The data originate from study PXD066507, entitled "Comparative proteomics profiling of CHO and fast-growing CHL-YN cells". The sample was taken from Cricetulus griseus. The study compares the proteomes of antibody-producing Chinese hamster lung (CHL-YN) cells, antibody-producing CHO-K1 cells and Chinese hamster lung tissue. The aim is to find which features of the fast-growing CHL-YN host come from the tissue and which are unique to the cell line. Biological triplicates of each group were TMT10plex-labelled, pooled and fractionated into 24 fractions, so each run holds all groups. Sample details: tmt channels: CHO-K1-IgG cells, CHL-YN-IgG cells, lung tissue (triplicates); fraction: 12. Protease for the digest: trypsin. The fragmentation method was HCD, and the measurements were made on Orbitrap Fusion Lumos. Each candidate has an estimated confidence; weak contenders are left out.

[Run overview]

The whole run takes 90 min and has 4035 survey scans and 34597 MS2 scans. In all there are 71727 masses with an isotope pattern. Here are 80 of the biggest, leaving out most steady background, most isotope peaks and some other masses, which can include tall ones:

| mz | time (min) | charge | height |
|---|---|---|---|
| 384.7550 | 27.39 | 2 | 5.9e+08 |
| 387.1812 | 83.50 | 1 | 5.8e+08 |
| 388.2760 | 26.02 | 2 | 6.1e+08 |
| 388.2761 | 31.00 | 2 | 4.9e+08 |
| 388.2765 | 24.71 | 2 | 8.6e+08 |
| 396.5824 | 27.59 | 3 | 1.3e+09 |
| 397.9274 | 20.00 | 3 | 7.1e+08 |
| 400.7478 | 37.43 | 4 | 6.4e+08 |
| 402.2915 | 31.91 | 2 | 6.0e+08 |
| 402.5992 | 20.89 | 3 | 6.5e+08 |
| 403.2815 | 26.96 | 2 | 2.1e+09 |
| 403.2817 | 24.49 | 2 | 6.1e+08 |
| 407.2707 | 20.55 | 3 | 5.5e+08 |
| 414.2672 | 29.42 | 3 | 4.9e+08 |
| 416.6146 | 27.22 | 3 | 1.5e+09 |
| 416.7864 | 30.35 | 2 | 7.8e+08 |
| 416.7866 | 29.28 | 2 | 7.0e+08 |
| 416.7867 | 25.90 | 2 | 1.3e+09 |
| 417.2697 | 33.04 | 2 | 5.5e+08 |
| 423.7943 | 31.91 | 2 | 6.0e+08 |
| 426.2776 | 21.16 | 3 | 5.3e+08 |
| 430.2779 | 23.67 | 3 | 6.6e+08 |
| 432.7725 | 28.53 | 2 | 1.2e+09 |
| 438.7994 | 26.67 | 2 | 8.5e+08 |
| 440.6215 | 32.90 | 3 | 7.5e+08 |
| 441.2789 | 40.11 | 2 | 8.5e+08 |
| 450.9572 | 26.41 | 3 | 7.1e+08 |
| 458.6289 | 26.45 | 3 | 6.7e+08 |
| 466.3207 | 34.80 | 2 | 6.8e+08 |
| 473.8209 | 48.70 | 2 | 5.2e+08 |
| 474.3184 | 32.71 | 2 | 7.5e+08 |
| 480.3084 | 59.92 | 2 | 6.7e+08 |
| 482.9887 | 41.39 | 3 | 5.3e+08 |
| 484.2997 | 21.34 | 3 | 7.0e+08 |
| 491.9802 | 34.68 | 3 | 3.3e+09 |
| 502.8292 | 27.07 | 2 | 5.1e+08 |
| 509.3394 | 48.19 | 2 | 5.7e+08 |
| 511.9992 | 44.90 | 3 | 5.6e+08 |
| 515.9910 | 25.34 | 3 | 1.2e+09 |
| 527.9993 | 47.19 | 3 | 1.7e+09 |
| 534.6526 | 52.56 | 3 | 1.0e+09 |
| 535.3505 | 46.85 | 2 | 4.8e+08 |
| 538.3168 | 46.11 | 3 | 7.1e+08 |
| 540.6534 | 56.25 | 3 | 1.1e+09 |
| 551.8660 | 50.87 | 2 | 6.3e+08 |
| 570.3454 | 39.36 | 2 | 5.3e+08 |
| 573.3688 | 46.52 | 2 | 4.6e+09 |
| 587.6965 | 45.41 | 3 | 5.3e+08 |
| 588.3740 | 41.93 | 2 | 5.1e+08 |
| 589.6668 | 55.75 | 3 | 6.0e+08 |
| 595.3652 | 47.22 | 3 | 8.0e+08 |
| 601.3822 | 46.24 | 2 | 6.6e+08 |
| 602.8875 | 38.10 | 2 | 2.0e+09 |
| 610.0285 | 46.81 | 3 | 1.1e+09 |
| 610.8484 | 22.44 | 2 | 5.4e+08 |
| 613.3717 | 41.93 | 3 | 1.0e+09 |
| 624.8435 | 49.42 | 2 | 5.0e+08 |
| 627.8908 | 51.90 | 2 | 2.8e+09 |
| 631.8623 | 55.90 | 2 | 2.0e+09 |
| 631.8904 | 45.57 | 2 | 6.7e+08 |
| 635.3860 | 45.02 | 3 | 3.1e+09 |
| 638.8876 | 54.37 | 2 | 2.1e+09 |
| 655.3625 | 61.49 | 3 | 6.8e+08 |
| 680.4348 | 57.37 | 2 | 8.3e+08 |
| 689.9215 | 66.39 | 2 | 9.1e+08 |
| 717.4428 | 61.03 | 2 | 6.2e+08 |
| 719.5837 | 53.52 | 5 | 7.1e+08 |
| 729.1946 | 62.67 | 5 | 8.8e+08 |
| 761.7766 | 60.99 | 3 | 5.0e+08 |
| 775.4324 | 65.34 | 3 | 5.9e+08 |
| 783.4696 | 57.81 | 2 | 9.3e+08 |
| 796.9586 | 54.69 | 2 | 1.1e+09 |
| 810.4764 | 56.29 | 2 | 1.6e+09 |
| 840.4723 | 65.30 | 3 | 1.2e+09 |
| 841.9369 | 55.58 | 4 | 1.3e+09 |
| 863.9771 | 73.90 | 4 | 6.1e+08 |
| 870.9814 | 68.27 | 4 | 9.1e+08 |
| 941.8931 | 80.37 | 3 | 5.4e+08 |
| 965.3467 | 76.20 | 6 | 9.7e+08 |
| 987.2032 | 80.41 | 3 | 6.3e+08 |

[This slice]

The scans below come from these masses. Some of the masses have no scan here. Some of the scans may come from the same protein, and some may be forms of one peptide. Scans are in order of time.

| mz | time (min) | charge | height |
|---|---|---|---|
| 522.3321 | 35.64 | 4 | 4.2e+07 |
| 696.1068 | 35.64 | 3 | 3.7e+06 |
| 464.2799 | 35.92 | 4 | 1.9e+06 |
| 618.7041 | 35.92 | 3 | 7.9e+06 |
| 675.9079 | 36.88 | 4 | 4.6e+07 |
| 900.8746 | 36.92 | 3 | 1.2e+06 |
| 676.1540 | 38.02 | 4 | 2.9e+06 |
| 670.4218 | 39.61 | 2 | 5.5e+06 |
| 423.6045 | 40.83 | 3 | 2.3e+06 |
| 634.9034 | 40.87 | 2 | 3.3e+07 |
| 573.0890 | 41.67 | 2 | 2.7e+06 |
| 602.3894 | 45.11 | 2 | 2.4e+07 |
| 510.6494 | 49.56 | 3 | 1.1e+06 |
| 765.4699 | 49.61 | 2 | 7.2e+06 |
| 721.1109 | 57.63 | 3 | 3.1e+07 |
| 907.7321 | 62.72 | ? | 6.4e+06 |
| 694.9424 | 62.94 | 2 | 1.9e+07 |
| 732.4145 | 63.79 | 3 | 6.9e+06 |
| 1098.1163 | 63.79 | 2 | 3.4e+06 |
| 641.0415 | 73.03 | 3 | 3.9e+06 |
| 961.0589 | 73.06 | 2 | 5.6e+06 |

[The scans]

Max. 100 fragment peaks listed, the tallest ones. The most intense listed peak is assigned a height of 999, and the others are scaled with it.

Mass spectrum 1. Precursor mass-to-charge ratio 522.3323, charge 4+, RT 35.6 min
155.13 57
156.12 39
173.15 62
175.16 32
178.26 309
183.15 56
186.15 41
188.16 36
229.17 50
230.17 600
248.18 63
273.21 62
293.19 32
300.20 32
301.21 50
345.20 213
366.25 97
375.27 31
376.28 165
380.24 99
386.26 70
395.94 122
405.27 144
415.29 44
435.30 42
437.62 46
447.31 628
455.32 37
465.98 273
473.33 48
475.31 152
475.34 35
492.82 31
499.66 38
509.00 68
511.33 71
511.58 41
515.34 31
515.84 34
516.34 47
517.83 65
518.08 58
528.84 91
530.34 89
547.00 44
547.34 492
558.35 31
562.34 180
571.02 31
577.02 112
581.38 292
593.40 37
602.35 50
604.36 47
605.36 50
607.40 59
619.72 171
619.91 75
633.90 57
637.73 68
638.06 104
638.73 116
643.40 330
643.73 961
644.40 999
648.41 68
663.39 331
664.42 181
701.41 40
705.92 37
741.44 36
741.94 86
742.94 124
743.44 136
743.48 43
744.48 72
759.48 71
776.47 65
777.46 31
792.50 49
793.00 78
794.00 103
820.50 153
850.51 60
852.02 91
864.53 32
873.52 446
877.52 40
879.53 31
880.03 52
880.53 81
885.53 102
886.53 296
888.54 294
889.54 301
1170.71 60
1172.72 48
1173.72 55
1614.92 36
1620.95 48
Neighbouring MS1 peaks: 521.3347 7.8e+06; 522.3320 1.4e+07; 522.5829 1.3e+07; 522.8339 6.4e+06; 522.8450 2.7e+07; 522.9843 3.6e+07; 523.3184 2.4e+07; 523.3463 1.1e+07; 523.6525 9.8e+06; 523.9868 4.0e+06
Ranking:
  [TMT6plex]-DGK[TMT6plex]PK[TMT6plex]PITDAK[TMT6plex] - secure, 99%
Source protein: Microtubule-associated protein (H671_4g12678, A0A061I677)
Explained peaks:
ion	m/z
cleaved tag	230.17
b1	345.20
y1	376.28
b3++	380.24
b5+++	405.27
b6+++	437.62
y2	447.31
b7+++	475.31
b8+++	509.00
prec-H2O++++	517.83
prec-NH3++++	518.08
b9+++	547.34
y3	562.34
b10+++	571.02
y10+++	581.38
b5++	607.40
y4	663.39
y8++	664.42
b3	759.48
y5	776.47
b9++	820.50
y6	873.52

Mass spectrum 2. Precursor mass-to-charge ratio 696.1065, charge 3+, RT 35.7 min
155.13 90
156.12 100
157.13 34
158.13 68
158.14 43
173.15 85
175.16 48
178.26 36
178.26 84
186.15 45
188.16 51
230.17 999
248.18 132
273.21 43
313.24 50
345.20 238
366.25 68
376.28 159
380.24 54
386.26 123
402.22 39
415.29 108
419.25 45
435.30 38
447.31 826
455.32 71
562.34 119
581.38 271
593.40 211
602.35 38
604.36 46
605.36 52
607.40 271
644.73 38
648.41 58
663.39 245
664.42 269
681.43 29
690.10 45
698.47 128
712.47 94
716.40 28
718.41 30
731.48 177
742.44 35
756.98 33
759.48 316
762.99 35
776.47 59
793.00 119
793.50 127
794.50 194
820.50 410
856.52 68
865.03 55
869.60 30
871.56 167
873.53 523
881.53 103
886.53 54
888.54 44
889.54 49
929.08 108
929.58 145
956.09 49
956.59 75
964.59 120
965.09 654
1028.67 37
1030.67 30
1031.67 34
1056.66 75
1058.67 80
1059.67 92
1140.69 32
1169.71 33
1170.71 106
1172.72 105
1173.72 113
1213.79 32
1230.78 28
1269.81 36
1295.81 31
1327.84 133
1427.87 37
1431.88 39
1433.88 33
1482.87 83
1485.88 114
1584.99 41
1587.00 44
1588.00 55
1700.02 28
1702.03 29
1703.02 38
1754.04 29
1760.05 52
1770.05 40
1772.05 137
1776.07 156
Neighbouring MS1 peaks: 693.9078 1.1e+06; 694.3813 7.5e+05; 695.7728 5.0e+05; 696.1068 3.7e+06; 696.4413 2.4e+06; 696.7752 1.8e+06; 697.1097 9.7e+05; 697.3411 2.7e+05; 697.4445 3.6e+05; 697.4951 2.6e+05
Same neutral mass as scan 1, at another charge and at about the same time. Shared peaks include scan 1's y1, y2, y3, y4, y5, y6, y8++ and y10+++.
Ranking:
  [TMT6plex]-DGK[TMT6plex]PK[TMT6plex]PITDAK[TMT6plex] - secure, 99%
Source protein: Microtubule-associated protein (H671_4g12678, A0A061I677)
Explained peaks:
ion	m/z
cleaved tag	230.17
b1	345.20
y1	376.28
b3++	380.24
b2	402.22
y2	447.31
y3	562.34
y10+++	581.38
b5++	607.40
y4	663.39
y8++	664.42
prec-H2O+++	690.10
b7++	712.47
a3	731.48
b3	759.48
b8++	762.99
y5	776.47
b9++	820.50
b4	856.52
internal GK[TMT6plex]PK[TMT6plex]	869.60
y10++	871.56
y6	873.53
internal PK[TMT6plex]PITD	881.53
b5	1213.79
y7	1230.78
y8	1327.84

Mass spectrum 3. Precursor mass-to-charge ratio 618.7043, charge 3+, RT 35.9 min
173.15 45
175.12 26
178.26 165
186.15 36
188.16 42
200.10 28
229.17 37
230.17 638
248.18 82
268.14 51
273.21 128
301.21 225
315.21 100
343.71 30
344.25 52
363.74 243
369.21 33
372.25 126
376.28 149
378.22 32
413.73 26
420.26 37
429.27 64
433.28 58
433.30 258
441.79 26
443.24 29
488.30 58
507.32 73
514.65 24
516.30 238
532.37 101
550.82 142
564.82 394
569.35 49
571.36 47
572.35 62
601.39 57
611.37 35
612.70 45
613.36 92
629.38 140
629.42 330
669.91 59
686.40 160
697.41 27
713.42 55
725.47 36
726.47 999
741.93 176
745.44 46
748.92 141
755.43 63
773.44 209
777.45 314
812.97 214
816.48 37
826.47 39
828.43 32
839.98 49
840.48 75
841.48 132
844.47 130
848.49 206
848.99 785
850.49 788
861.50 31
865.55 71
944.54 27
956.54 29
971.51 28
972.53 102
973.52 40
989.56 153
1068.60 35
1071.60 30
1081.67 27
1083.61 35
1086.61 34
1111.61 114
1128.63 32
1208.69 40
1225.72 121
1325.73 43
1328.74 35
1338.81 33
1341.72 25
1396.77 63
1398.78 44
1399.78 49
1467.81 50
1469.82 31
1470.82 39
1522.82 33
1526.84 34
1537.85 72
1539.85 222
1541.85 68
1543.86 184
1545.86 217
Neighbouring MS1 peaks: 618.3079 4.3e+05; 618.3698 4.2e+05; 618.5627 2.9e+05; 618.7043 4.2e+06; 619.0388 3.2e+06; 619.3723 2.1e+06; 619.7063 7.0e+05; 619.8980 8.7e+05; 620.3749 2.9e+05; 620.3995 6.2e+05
Ranking:
  [TMT6plex]-AAGSIGSAQRPPVGK[TMT6plex] - secure, 99%
Source protein: Microtubule-associated protein (H671_4g12678, A0A061I677)
Explained peaks:
ion	m/z
internal AQ	200.10
cleaved tag	230.17
a1	273.21
b1	301.21
y4++	315.21
a2	344.25
y5++	363.74
b2	372.25
y1	376.28
b3	429.27
y6-NH3++	433.28
y2	433.30
y6++	441.79
internal SAQR	443.24
a4	488.30
b4	516.30
y3	532.37
b10++	564.82
a5	601.39
b5-H2O	611.37
prec-H2O+++	612.70
y10++	613.36
b5	629.38
y4	629.42
y11++	669.91
b6	686.40
y12++	713.42
y5	726.47
y13++	741.93
a7	745.44
b7-H2O	755.43
b7	773.44
y14++	777.45
a8	816.48
b8-H2O	826.47
b8	844.47
y6-NH3	865.55
a9	944.54
b9	972.53
y8	1081.67
b10-NH3	1111.61
b10	1128.63
y10-NH3	1208.69
y10	1225.72
y11	1338.81

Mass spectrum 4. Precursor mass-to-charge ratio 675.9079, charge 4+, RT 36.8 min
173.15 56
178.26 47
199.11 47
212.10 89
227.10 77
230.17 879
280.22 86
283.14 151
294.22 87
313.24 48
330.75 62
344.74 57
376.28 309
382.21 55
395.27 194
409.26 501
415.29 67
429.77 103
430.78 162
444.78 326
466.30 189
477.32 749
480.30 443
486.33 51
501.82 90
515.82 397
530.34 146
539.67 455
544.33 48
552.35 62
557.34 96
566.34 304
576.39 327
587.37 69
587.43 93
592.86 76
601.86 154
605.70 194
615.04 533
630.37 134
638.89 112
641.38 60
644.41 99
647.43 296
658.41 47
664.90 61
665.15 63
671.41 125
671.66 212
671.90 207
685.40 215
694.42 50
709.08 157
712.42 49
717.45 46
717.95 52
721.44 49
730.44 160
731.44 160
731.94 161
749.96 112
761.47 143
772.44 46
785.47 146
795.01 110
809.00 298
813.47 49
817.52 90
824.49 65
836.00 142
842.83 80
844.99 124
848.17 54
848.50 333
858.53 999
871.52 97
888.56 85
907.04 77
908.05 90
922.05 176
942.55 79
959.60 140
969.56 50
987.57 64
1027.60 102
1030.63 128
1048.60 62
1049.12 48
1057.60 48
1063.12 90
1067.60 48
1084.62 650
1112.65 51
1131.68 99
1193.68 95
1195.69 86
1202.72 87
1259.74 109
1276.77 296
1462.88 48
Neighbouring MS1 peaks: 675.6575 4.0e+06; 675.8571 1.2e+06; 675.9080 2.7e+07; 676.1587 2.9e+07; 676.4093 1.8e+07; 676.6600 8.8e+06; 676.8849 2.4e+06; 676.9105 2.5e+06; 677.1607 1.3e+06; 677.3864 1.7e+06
Ranking:
  [TMT6plex]-K[TMT6plex]TEAAATAGK[TMT6plex]PEPNAVTK[TMT6plex] - secure, 99%
Source protein: Microtubule-associated protein (H671_4g12678, A0A061I677)
Explained peaks:
ion	m/z
internal PE-CO	199.11
internal PN	212.10
internal PE	227.10
cleaved tag	230.17
internal PNA	283.14
b1++	294.22
b2++	344.74
y1	376.28
internal PNAV	382.21
b3++	409.26
internal GK[TMT6plex]	415.29
y6++	429.77
b4++	444.78
y2	477.32
b5++	480.30
internal AGK[TMT6plex]	486.33
b6++	515.82
b10+++	539.67
b7-H2O++	557.34
b7++	566.34
y3	576.39
internal TAGK[TMT6plex]	587.37
b1	587.43
b8-H2O++	592.86
b8++	601.86
b12+++	615.04
b9++	630.37
internal GK[TMT6plex]PE	641.38
y4	647.43
prec-H2O++++	671.41
prec-NH3++++	671.66
prec-NH3++++ 13C	671.90
b14+++	685.40
b15+++	709.08
y9++	721.44
y10++	749.96
y5	761.47
y11++	785.47
b10++	809.00
b3	817.52
y12++	836.00
y6	858.53
y13++	871.52
b4	888.56
y14++	907.04
b12++	922.05
y15++	942.55
b5	959.60
y7-H2O	969.56
y7	987.57
b14++	1027.60
b6	1030.63
y17-H2O++	1048.60
y17++	1057.60
b15++	1063.12
y8-NH3	1067.60
y8	1084.62
b16++	1112.65
b7	1131.68
b8	1202.72
b9	1259.74

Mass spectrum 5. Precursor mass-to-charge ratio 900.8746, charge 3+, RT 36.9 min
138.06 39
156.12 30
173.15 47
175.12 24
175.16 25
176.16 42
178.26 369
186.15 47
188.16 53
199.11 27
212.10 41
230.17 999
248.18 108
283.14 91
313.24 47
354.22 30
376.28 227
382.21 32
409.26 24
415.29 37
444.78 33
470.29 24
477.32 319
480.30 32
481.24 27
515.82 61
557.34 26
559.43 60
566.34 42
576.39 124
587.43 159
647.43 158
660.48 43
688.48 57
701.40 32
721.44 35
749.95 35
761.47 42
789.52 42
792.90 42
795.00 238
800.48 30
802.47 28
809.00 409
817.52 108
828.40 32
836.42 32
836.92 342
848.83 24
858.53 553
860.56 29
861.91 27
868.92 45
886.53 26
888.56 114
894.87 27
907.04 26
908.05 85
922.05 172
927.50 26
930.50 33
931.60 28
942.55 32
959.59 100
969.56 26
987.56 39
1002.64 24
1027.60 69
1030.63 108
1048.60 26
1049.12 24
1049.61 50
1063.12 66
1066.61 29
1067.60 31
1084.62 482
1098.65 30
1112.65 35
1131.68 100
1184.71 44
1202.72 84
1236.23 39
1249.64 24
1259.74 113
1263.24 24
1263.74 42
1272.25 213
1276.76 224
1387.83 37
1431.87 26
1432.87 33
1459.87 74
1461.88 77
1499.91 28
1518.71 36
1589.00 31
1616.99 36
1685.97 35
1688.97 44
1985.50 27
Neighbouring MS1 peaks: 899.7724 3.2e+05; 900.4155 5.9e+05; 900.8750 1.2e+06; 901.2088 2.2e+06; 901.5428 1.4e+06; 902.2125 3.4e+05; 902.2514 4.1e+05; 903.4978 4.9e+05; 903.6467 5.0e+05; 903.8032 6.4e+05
The same neutral mass as scan 4, at another charge and at about the same time. Shared peaks include scan 4's y5, y6, y7, y8, y9++, y10++, y14++ and y15++.
Ranking:
  [TMT6plex]-K[TMT6plex]TEAAATAGK[TMT6plex]PEPNAVTK[TMT6plex] - secure, 99%
Source protein: Microtubule-associated protein (H671_4g12678, A0A061I677)
Explained peaks:
ion	m/z
internal PN	212.10
cleaved tag	230.17
internal PNA	283.14
y1	376.28
internal PNAV	382.21
b3++	409.26
internal GK[TMT6plex]	415.29
b4++	444.78
y2	477.32
b5++	480.30
b6++	515.82
b7-H2O++	557.34
a1	559.43
b7++	566.34
y3	576.39
b1	587.43
y4	647.43
a2	660.48
b2	688.48
y9++	721.44
y10++	749.95
y5	761.47
a3	789.52
b10++	809.00
b3	817.52
y6	858.53
a4	860.56
b4	888.56
prec-H2O+++	894.87
y14++	907.04
b12++	922.05
a5	931.60
y15++	942.55
b5	959.59
y7-H2O	969.56
y7	987.56
b14++	1027.60
b6	1030.63
y17-H2O++	1048.60
b15++	1063.12
y8-H2O	1066.61
y8-NH3	1067.60
y8	1084.62
b16++	1112.65
b7	1131.68
b8-H2O	1184.71
b8	1202.72
b9	1259.74
a10	1589.00
b10	1616.99

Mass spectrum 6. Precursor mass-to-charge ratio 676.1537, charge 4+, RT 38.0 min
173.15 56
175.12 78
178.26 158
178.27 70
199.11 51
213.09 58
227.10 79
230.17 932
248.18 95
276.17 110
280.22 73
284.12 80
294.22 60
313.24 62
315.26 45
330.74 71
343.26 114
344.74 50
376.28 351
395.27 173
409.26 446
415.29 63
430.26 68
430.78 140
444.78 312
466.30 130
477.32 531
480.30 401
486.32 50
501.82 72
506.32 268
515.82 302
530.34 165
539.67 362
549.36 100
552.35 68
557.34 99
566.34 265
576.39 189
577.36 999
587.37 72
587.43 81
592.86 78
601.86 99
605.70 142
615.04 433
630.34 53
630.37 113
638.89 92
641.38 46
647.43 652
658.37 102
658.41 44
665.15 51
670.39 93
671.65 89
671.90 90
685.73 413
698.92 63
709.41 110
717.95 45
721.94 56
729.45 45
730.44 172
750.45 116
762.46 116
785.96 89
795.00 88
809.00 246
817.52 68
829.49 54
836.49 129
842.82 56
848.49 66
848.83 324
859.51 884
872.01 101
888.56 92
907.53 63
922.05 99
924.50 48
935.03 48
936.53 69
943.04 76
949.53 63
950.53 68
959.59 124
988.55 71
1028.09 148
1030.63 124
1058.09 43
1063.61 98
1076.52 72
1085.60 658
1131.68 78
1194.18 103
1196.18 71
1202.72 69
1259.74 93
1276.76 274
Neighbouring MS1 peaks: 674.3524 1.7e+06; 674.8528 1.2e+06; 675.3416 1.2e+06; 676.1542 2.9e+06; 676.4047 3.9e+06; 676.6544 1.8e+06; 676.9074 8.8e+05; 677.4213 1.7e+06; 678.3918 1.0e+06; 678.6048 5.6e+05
Compared with scan 4, the neutral mass is about 0.98 Da heavier. The peaks in common include that scan's b10++, b10+++, b12++, b12+++, y1, y2, y3 and y4. Shifted by that mass, divided by the ion's charge: scan 4's b14++ to 1028.09, b14+++ to 685.73, b15++ to 1063.61, b15+++ to 709.41, y5 to 762.46.
Ranking:
  [TMT6plex]-K[TMT6plex]TEAAATAGK[TMT6plex]PEPN[Deamidated]AVTK[TMT6plex] - secure, 99%
Source protein: Microtubule-associated protein (H671_4g12678, A0A061I677)
Explained peaks:
ion	m/z
internal PE-CO	199.11
internal PN[Deamidated]	213.09
internal PE	227.10
cleaved tag	230.17
internal PN[Deamidated]A	284.12
b1++	294.22
b2++	344.74
y1	376.28
b3++	409.26
internal GK[TMT6plex]	415.29
y6++	430.26
b4++	444.78
y2	477.32
b5++	480.30
internal AGK[TMT6plex]	486.32
b6++	515.82
b10+++	539.67
b7-H2O++	557.34
b7++	566.34
y3	576.39
internal TAGK[TMT6plex]	587.37
b1	587.43
b8-H2O++	592.86
b8++	601.86
b12+++	615.04
b9++	630.37
internal GK[TMT6plex]PE	641.38
y4	647.43
prec-H2O++++	671.65
prec-NH3++++	671.90
b14+++	685.73
b15+++	709.41
y9++	721.94
y10++	750.45
y5	762.46
y11++	785.96
b10++	809.00
b3	817.52
y12++	836.49
y6	859.51
y13++	872.01
b4	888.56
y14++	907.53
b12++	922.05
y15++	943.04
b5	959.59
y7	988.55
b14++	1028.09
b6	1030.63
y17++	1058.09
b15++	1063.61
y8	1085.60
b7	1131.68
b8	1202.72
b9	1259.74

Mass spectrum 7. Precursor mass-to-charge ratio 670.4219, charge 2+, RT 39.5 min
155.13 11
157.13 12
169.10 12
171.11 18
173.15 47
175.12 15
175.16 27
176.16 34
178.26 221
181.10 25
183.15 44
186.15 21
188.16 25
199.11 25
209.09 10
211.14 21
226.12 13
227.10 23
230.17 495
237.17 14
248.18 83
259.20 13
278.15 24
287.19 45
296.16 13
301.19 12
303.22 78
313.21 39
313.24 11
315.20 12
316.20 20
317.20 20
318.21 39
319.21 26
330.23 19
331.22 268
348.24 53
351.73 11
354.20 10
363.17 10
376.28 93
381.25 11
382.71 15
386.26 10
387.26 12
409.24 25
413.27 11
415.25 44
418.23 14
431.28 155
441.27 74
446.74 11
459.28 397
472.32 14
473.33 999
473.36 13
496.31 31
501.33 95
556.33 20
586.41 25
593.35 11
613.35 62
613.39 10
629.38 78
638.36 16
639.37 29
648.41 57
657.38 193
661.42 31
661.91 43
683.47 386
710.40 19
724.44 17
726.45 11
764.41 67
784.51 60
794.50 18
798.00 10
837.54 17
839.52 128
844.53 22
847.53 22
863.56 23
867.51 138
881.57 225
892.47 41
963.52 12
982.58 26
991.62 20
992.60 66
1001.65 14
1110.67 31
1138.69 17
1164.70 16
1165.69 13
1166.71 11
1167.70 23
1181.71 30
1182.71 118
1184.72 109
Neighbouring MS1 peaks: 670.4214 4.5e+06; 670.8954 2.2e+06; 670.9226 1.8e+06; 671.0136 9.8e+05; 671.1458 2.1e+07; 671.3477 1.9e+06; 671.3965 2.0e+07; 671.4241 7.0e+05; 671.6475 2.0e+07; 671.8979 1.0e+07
Ranking:
  [TMT6plex]-TQPTPLPK[TMT6plex] - secure, 99%
Source protein: Microtubule-associated protein (H671_4g12678, A0A061I677)
Explained peaks:
ion	m/z
internal PT-CO	171.11
internal PT-H2O	181.10
internal PL-CO	183.15
internal PT	199.11
internal PL	211.14
internal QP	226.12
cleaved tag	230.17
internal PTP-H2O	278.15
internal PTP	296.16
a1	303.22
b1	331.22
y1	376.28
internal PTPL	409.24
a2	431.28
b2-H2O	441.27
b2	459.28
y2	473.33
y7-H2O++	496.31
b3	556.33
y3	586.41
a4	629.38
b4-H2O	639.37
b4	657.38
prec-H2O++	661.42
prec-NH3++	661.91
y4	683.47
y5	784.51
a6	839.52
y6-H2O	863.56
b6	867.51
y6	881.57
y7-H2O	991.62
y7-NH3	992.60

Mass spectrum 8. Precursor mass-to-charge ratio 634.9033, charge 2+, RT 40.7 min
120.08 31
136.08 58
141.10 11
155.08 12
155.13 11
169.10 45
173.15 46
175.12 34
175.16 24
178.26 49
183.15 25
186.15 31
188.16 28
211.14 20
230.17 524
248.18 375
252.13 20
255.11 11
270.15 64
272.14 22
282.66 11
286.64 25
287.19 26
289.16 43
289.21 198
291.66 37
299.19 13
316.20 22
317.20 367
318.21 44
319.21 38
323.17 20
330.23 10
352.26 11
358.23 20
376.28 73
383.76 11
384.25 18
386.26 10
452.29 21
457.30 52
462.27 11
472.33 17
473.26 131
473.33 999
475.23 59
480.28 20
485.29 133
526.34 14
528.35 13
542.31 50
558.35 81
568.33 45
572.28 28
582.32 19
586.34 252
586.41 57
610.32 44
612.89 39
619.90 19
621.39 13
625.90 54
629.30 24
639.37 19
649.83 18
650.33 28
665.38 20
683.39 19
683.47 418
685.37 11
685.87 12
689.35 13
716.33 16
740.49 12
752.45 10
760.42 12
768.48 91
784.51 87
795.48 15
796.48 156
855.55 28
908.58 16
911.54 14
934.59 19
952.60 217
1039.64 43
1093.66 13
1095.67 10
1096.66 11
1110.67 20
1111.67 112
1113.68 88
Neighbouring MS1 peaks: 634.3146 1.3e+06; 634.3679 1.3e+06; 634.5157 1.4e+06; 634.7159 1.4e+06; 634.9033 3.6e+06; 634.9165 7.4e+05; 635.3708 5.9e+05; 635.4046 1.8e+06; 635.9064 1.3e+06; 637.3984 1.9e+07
Ranking:
  [TMT6plex]-SPATPLPK[TMT6plex] - secure, 99%
Source protein: Microtubule-associated protein (H671_4g12678, A0A061I677)
Explained peaks:
ion	m/z
internal PA-CO	141.10
internal PA	169.10
internal PL-CO	183.15
internal PL	211.14
cleaved tag	230.17
internal PAT-H2O	252.13
internal PAT	270.15
a1	289.21
b1	317.20
y1	376.28
y5-H2O++	383.76
y5-NH3++	384.25
a2	386.26
a3	457.30
y2	473.33
internal PATPL	480.28
b3	485.29
a4	558.35
b4-H2O	568.33
b4	586.34
y3	586.41
prec-H2O++	625.90
b5-H2O	665.38
b5	683.39
y4	683.47
a6	768.48
y5	784.51
b6	796.48
y6	855.55
y7-H2O	934.59
y7	952.60

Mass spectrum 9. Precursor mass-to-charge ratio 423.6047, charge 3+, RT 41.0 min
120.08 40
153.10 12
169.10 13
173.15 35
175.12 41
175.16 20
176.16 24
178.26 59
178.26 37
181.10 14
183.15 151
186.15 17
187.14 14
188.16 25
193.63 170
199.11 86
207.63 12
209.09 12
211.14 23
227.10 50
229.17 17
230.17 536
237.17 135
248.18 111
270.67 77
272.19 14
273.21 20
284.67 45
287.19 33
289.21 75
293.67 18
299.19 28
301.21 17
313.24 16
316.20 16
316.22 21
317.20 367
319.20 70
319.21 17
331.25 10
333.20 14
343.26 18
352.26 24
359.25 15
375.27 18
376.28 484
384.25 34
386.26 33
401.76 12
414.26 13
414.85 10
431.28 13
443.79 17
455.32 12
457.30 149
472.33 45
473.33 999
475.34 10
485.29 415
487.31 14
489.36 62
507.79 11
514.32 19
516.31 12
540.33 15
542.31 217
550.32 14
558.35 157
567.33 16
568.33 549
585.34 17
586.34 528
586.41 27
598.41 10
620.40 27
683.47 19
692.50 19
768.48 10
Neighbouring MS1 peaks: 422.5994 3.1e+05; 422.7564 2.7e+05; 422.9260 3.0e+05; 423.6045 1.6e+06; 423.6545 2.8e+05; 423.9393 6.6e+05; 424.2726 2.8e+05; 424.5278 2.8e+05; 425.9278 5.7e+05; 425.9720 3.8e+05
Same neutral mass as scan 8, in a different charge state and at about the same time. Shared peaks include that scan's b1, b3, b4, y1, y2, y3 and y4.
Ranking:
  [TMT6plex]-SPATPLPK[TMT6plex] - secure, 99%
Source protein: Microtubule-associated protein (H671_4g12678, A0A061I677)
Explained peaks:
ion	m/z
internal PA	169.10
internal TP-H2O	181.10
internal PL-CO	183.15
internal TP	199.11
internal PL	211.14
cleaved tag	230.17
y2++	237.17
a1	289.21
b1	317.20
y1-NH3	359.25
y1	376.28
y5-NH3++	384.25
a2	386.26
b2	414.26
y2-H2O	455.32
a3	457.30
y2	473.33
b3	485.29
a4	558.35
b4-H2O	568.33
b4	586.34
y3	586.41
y4	683.47

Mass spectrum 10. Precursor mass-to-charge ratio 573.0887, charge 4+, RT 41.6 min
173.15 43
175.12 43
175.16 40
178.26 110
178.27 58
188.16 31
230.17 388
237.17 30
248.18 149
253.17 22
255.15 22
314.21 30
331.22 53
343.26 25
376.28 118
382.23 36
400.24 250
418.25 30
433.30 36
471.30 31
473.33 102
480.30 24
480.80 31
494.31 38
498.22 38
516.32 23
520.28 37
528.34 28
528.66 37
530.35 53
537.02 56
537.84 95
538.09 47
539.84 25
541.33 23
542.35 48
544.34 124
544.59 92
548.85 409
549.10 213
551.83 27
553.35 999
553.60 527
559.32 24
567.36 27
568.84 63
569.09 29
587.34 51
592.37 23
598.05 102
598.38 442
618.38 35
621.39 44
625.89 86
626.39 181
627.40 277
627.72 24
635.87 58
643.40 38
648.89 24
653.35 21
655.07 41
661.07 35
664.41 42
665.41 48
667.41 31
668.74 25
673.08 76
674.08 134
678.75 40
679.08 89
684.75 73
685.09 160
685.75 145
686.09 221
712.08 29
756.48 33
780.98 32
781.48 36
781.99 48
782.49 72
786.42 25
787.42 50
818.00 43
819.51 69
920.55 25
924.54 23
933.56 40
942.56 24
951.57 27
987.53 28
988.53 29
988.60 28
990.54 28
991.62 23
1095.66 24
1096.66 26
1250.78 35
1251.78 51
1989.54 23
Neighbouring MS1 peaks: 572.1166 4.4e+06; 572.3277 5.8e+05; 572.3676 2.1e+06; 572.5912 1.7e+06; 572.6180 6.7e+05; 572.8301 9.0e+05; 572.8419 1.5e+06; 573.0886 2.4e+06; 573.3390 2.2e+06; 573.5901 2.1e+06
Ranking:
  [TMT6plex]-TS[Phospho]PSK[TMT6plex]PVSALRPGPK[TMT6plex] - probable, 85%
  [TMT6plex]-TSPS[Phospho]K[TMT6plex]PVSALRPGPK[TMT6plex] - outside chance, 10%
The site of the modification is ambiguous.
Source protein: Microtubule-associated protein (H671_4g12678, A0A061I677)
Explained peaks for the leading candidate:
ion	m/z
cleaved tag	230.17
y2++	237.17
y4++	314.21
b1	331.22
y1	376.28
b2-H3PO4	400.24
b5-H3PO4++	471.30
y2	473.33
b2	498.22
b5++	520.28
y3	530.35
prec-NH3++++	568.84
prec-NH3++++ 13C	569.09
y13+++	598.05
y10++	625.89
y4	627.40
b8-NH3++	653.35
y10	1250.78
y10 13C	1251.78

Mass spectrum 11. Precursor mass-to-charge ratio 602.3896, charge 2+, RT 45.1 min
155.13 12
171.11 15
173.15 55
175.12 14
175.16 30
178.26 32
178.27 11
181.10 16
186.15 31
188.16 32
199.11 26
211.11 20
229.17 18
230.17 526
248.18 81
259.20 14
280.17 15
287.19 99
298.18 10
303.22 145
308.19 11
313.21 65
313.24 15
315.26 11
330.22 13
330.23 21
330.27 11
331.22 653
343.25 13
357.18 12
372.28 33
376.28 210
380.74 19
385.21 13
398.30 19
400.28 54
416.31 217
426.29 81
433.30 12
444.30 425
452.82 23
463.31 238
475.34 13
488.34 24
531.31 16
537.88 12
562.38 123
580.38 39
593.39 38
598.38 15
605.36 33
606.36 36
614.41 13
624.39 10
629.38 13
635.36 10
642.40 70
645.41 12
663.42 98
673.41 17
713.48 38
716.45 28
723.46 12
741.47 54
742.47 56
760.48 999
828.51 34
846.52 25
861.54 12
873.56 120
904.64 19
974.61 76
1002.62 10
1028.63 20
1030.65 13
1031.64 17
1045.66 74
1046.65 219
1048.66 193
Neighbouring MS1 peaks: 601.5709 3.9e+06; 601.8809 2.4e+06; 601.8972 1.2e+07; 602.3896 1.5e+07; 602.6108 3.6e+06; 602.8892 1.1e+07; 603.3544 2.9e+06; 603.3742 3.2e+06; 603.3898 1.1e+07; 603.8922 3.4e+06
Ranking:
  [TMT6plex]-TIPTVSK[TMT6plex] - secure, 99%
Source protein: Microtubule-associated protein (H671_4g12678, A0A061I677)
Explained peaks:
ion	m/z
internal PT-CO	171.11
internal PT-H2O	181.10
internal PT	199.11
cleaved tag	230.17
internal PTV-H2O	280.17
internal PTV	298.18
a1	303.22
b1	331.22
y1	376.28
y5++	380.74
internal PTVS	385.21
a2	416.31
b2-H2O	426.29
b2	444.30
y2	463.31
y3	562.38
prec-H2O++	593.39
a4	614.41
b4-H2O	624.39
b4	642.40
y4-H2O	645.41
y4	663.42
a5	713.48
b5-H2O	723.46
b5	741.47
y5-H2O	742.47
y5	760.48
b6	828.51
y6	873.56

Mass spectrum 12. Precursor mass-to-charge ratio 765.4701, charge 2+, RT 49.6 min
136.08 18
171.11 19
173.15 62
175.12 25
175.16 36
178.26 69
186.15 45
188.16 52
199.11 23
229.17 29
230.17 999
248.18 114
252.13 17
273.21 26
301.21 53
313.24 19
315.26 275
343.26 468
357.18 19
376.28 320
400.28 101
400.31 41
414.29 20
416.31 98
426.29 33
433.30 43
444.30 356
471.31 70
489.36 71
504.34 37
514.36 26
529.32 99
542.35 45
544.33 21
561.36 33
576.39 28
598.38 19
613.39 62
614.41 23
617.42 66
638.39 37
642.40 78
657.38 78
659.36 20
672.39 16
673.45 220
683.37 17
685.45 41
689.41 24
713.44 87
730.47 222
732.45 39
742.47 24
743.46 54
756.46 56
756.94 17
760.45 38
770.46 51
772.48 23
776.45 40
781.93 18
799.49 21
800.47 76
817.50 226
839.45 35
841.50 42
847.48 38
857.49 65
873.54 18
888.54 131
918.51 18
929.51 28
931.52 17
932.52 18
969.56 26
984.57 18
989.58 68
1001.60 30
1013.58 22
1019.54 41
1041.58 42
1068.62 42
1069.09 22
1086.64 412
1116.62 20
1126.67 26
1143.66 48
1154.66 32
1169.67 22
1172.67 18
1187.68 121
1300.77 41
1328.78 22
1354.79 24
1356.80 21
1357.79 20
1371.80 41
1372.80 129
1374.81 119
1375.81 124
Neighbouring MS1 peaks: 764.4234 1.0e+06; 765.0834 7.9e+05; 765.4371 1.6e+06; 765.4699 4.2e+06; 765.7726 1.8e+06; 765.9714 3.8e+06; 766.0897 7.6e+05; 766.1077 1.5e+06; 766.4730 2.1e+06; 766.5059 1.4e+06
Ranking:
  [TMT6plex]-LTPTASGPSLK[TMT6plex] - secure, 99%
Source protein: Microtubule-associated protein (H671_4g12678, A0A061I677)
Explained peaks:
ion	m/z
internal TP-CO	171.11
internal TP	199.11
cleaved tag	230.17
a1	315.26
b1	343.26
internal PTAS	357.18
y1	376.28
a2	416.31
b2-H2O	426.29
b2	444.30
y2	489.36
y3	576.39
a4	614.41
b4	642.40
y4	673.45
a5	685.45
b5	713.44
y5	730.47
prec-H2O++	756.46
a6	772.48
y6-H2O	799.49
b6	800.47
y6	817.50
b7	857.49
y7	888.54
y8	989.58
a9	1013.58
b9	1041.58
y9-H2O	1068.62
y9	1086.64
a10	1126.67
b10	1154.66
y10-H2O	1169.67
y10	1187.68

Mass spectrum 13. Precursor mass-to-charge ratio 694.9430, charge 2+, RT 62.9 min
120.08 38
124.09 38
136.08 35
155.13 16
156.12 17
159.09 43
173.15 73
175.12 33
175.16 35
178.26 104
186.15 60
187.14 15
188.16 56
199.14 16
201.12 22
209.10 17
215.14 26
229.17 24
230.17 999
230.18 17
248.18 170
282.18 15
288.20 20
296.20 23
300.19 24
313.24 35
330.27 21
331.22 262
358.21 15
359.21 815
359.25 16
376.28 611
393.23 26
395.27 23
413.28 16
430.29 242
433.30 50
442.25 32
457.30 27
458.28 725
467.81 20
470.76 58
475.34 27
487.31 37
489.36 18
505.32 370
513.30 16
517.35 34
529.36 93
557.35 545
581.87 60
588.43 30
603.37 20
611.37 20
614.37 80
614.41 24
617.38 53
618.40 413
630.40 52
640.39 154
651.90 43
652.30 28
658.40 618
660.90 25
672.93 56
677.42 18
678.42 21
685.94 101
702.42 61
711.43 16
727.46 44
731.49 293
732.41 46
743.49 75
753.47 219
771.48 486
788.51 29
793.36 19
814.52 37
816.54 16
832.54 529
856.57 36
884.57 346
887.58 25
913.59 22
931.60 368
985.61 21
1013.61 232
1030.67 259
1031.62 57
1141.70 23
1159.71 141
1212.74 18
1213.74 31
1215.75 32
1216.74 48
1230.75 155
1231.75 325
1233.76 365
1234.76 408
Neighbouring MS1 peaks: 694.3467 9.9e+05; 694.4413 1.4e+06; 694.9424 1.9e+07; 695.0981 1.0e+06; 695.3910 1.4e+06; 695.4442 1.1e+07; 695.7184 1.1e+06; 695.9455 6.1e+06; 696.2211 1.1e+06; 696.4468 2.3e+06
Ranking:
  [TMT6plex]-EVVTLLEK[TMT6plex] - secure, 99%
Source protein: Microtubule-associated protein (H671_4g12678, A0A061I677)
Explained peaks:
ion	m/z
internal TL-CO	187.14
internal VV	199.14
internal VT	201.12
internal TL	215.14
cleaved tag	230.17
internal VVT-H2O	282.18
internal VVT	300.19
a1	331.22
b1	359.21
y1-NH3	359.25
y1	376.28
internal VVTL	413.28
a2	430.29
y6-H2O++	457.30
b2	458.28
y2-H2O	487.31
y2	505.32
a3	529.36
b3	557.35
y3	618.40
a4	630.40
b4-H2O	640.39
b4	658.40
prec-H2O++	685.94
y4	731.49
a5	743.49
b5-H2O	753.47
b5	771.48
y5-H2O	814.52
y5	832.54
a6	856.57
b6	884.57
y6-H2O	913.59
y6	931.60
a7	985.61
b7	1013.61
y7	1030.67

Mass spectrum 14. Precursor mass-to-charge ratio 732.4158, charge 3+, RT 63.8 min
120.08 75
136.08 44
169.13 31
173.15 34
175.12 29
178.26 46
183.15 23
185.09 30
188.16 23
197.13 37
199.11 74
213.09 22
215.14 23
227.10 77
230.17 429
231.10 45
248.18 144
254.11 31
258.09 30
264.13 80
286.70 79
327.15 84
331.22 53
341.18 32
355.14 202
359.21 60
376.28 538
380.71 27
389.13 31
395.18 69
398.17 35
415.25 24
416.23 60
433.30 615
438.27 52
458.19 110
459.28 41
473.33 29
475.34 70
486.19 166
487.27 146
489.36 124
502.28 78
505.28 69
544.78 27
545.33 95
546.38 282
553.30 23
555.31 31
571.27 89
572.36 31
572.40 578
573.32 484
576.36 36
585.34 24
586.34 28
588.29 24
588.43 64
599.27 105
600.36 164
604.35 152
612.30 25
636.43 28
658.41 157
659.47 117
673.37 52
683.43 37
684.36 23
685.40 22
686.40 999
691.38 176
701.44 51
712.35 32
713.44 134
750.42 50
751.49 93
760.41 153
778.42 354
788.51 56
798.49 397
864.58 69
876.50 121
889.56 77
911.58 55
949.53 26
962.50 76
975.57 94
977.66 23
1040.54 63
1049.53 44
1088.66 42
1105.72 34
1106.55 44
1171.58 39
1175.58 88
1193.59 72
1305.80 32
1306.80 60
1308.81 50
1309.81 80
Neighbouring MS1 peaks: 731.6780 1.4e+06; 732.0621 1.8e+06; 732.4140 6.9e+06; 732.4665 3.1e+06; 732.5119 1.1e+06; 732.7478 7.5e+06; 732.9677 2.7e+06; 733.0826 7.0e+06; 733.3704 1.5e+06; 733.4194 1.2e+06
Ranking:
  [TMT6plex]-GQSAIPPC[Carbamidomethyl]MILPEPVK[TMT6plex] - secure, 99%
Source protein: Microtubule-associated protein (H671_4g12678, A0A061I677)
Explained peaks:
ion	m/z
cleaved tag	230.17
y3++	286.70
internal PPC[Carbamidomethyl]	355.14
y1	376.28
internal PC[Carbamidomethyl]M	389.13
b2	415.25
y2	475.34
internal PPC[Carbamidomethyl]M	486.19
b3	502.28
a4	545.33
b4-H2O	555.31
y3	572.40
b4	573.32
internal PPC[Carbamidomethyl]MI	599.27
a5	658.41
y4-H2O	683.43
b5	686.40
y4	701.44
internal PPC[Carbamidomethyl]MIL	712.35
y5	798.49
y6	911.58
b8	1040.54
b9	1171.58

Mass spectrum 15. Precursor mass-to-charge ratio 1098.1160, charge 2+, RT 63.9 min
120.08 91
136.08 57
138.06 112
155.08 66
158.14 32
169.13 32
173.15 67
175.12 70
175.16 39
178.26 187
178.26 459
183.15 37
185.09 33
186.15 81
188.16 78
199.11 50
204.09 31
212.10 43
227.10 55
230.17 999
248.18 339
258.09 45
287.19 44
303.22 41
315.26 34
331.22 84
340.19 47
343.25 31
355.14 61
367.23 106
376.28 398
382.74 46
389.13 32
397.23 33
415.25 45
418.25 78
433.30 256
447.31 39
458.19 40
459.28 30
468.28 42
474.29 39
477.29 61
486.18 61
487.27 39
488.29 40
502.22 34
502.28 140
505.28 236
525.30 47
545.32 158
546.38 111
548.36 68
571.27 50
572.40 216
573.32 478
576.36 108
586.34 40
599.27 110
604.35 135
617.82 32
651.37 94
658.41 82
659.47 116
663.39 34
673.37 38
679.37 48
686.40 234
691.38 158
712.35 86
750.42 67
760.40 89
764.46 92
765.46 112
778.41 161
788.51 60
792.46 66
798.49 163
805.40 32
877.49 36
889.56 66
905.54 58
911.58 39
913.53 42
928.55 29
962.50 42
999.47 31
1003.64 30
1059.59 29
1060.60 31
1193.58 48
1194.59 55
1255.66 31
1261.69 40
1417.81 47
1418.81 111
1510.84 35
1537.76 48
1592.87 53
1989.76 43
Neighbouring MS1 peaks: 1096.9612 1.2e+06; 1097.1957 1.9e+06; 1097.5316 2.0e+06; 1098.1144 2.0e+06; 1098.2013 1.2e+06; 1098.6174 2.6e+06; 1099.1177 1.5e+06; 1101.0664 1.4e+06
Same neutral mass as scan 14, in a different charge state and at about the same time. Shared peaks include that scan's b2, b3, b4, b5, y1, y3, y5 and y6.
Ranking:
  [TMT6plex]-GQSAIPPC[Carbamidomethyl]MILPEPVK[TMT6plex] - secure, 98%
Source protein: Microtubule-associated protein (H671_4g12678, A0A061I677)
Explained peaks:
ion	m/z
cleaved tag	230.17
b1	287.19
y1	376.28
b2	415.25
a3	474.29
b3	502.28
a4	545.32
y3	572.40
b4	573.32
a5	658.41
b5	686.40
y5	798.49
y6	911.58

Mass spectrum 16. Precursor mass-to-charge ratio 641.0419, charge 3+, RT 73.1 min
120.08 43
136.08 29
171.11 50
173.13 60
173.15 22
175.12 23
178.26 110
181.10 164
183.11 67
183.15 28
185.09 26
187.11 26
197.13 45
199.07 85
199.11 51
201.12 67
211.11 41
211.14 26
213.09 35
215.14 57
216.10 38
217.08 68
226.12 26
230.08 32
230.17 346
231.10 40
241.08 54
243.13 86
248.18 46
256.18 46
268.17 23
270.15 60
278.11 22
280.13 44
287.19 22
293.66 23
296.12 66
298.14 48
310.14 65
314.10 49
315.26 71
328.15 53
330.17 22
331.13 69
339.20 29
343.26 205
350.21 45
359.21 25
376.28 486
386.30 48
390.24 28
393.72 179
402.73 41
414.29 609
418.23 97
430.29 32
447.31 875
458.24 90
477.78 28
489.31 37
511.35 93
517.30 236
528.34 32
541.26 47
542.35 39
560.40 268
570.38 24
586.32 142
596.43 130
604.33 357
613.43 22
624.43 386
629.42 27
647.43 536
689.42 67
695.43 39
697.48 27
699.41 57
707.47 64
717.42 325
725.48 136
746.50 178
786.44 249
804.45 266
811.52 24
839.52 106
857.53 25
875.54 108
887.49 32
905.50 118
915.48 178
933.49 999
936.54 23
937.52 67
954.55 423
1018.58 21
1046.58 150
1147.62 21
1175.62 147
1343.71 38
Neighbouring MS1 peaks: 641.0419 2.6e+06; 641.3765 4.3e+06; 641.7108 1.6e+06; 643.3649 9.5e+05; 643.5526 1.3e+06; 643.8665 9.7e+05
Ranking:
  [TMT6plex]-GMVSLSEIEVSLAK[TMT6plex] - secure, 99%
Source protein: Microtubule-associated protein (H671_4g12678, A0A061I677)
Explained peaks:
ion	m/z
internal SL-CO	173.13
internal SL-H2O	183.11
internal VS	187.11
internal SE-H2O	199.07
internal SL	201.12
internal EI-CO	215.14
internal SE	217.08
cleaved tag	230.17
internal EI	243.13
b1	287.19
internal LSE	330.17
y1	376.28
a2	390.24
b2	418.23
y2-NH3	430.29
y2	447.31
a3	489.31
b3	517.30
y3	560.40
b4-H2O	586.32
b4	604.33
y4-H2O	629.42
y4	647.43
a5	689.42
b5-H2O	699.41
b5	717.42
y5	746.50
b6-H2O	786.44
b6	804.45
y6-H2O	857.53
y6	875.54
a7	905.50
b7-H2O	915.48
b7	933.49
a8	1018.58
b8	1046.58
a9	1147.62
b9	1175.62
b11-H2O	1343.71

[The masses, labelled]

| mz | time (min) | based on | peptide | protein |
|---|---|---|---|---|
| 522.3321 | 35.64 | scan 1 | [TMT6plex]-DGK[TMT6plex]PK[TMT6plex]PITDAK[TMT6plex] | Microtubule-associated protein (A0A061I677) |
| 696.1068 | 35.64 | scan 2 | [TMT6plex]-DGK[TMT6plex]PK[TMT6plex]PITDAK[TMT6plex] | Microtubule-associated protein (A0A061I677) |
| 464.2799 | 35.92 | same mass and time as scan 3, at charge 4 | [TMT6plex]-AAGSIGSAQRPPVGK[TMT6plex] | Microtubule-associated protein (A0A061I677) |
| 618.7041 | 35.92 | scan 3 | [TMT6plex]-AAGSIGSAQRPPVGK[TMT6plex] | Microtubule-associated protein (A0A061I677) |
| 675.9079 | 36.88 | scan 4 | [TMT6plex]-K[TMT6plex]TEAAATAGK[TMT6plex]PEPNAVTK[TMT6plex] | Microtubule-associated protein (A0A061I677) |
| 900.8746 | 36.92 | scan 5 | [TMT6plex]-K[TMT6plex]TEAAATAGK[TMT6plex]PEPNAVTK[TMT6plex] | Microtubule-associated protein (A0A061I677) |
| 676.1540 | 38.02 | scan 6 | [TMT6plex]-K[TMT6plex]TEAAATAGK[TMT6plex]PEPN[Deamidated]AVTK[TMT6plex] | Microtubule-associated protein (A0A061I677) |
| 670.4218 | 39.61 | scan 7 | [TMT6plex]-TQPTPLPK[TMT6plex] | Microtubule-associated protein (A0A061I677) |
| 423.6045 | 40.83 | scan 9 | [TMT6plex]-SPATPLPK[TMT6plex] | Microtubule-associated protein (A0A061I677) |
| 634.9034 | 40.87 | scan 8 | [TMT6plex]-SPATPLPK[TMT6plex] | Microtubule-associated protein (A0A061I677) |
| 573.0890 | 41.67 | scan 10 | [TMT6plex]-TS[Phospho]PSK[TMT6plex]PVSALRPGPK[TMT6plex] (site uncertain) | Microtubule-associated protein (A0A061I677) |
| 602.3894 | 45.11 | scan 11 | [TMT6plex]-TIPTVSK[TMT6plex] | Microtubule-associated protein (A0A061I677) |
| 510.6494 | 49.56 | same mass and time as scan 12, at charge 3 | [TMT6plex]-LTPTASGPSLK[TMT6plex] | Microtubule-associated protein (A0A061I677) |
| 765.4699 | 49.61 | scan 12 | [TMT6plex]-LTPTASGPSLK[TMT6plex] | Microtubule-associated protein (A0A061I677) |
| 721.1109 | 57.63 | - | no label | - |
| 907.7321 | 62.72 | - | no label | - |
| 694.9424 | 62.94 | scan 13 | [TMT6plex]-EVVTLLEK[TMT6plex] | Microtubule-associated protein (A0A061I677) |
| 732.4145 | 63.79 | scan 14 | [TMT6plex]-GQSAIPPC[Carbamidomethyl]MILPEPVK[TMT6plex] | Microtubule-associated protein (A0A061I677) |
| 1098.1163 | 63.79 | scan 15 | [TMT6plex]-GQSAIPPC[Carbamidomethyl]MILPEPVK[TMT6plex] | Microtubule-associated protein (A0A061I677) |
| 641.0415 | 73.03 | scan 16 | [TMT6plex]-GMVSLSEIEVSLAK[TMT6plex] | Microtubule-associated protein (A0A061I677) |
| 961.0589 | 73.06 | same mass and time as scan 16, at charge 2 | [TMT6plex]-GMVSLSEIEVSLAK[TMT6plex] | Microtubule-associated protein (A0A061I677) |

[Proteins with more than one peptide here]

- Scans 1, 2, 3, 4, 5, 6, 7, 8, 9, 10, 11, 12, 13, 14, 15 and 16: 11 peptides of Microtubule-associated protein (H671_4g12678, A0A061I677). These scans cover residues 390-403, 482-489, 584-599, 685-692, 738-748, 754-775, 791-798, 889-899 and 925-957 of its 1118 residues.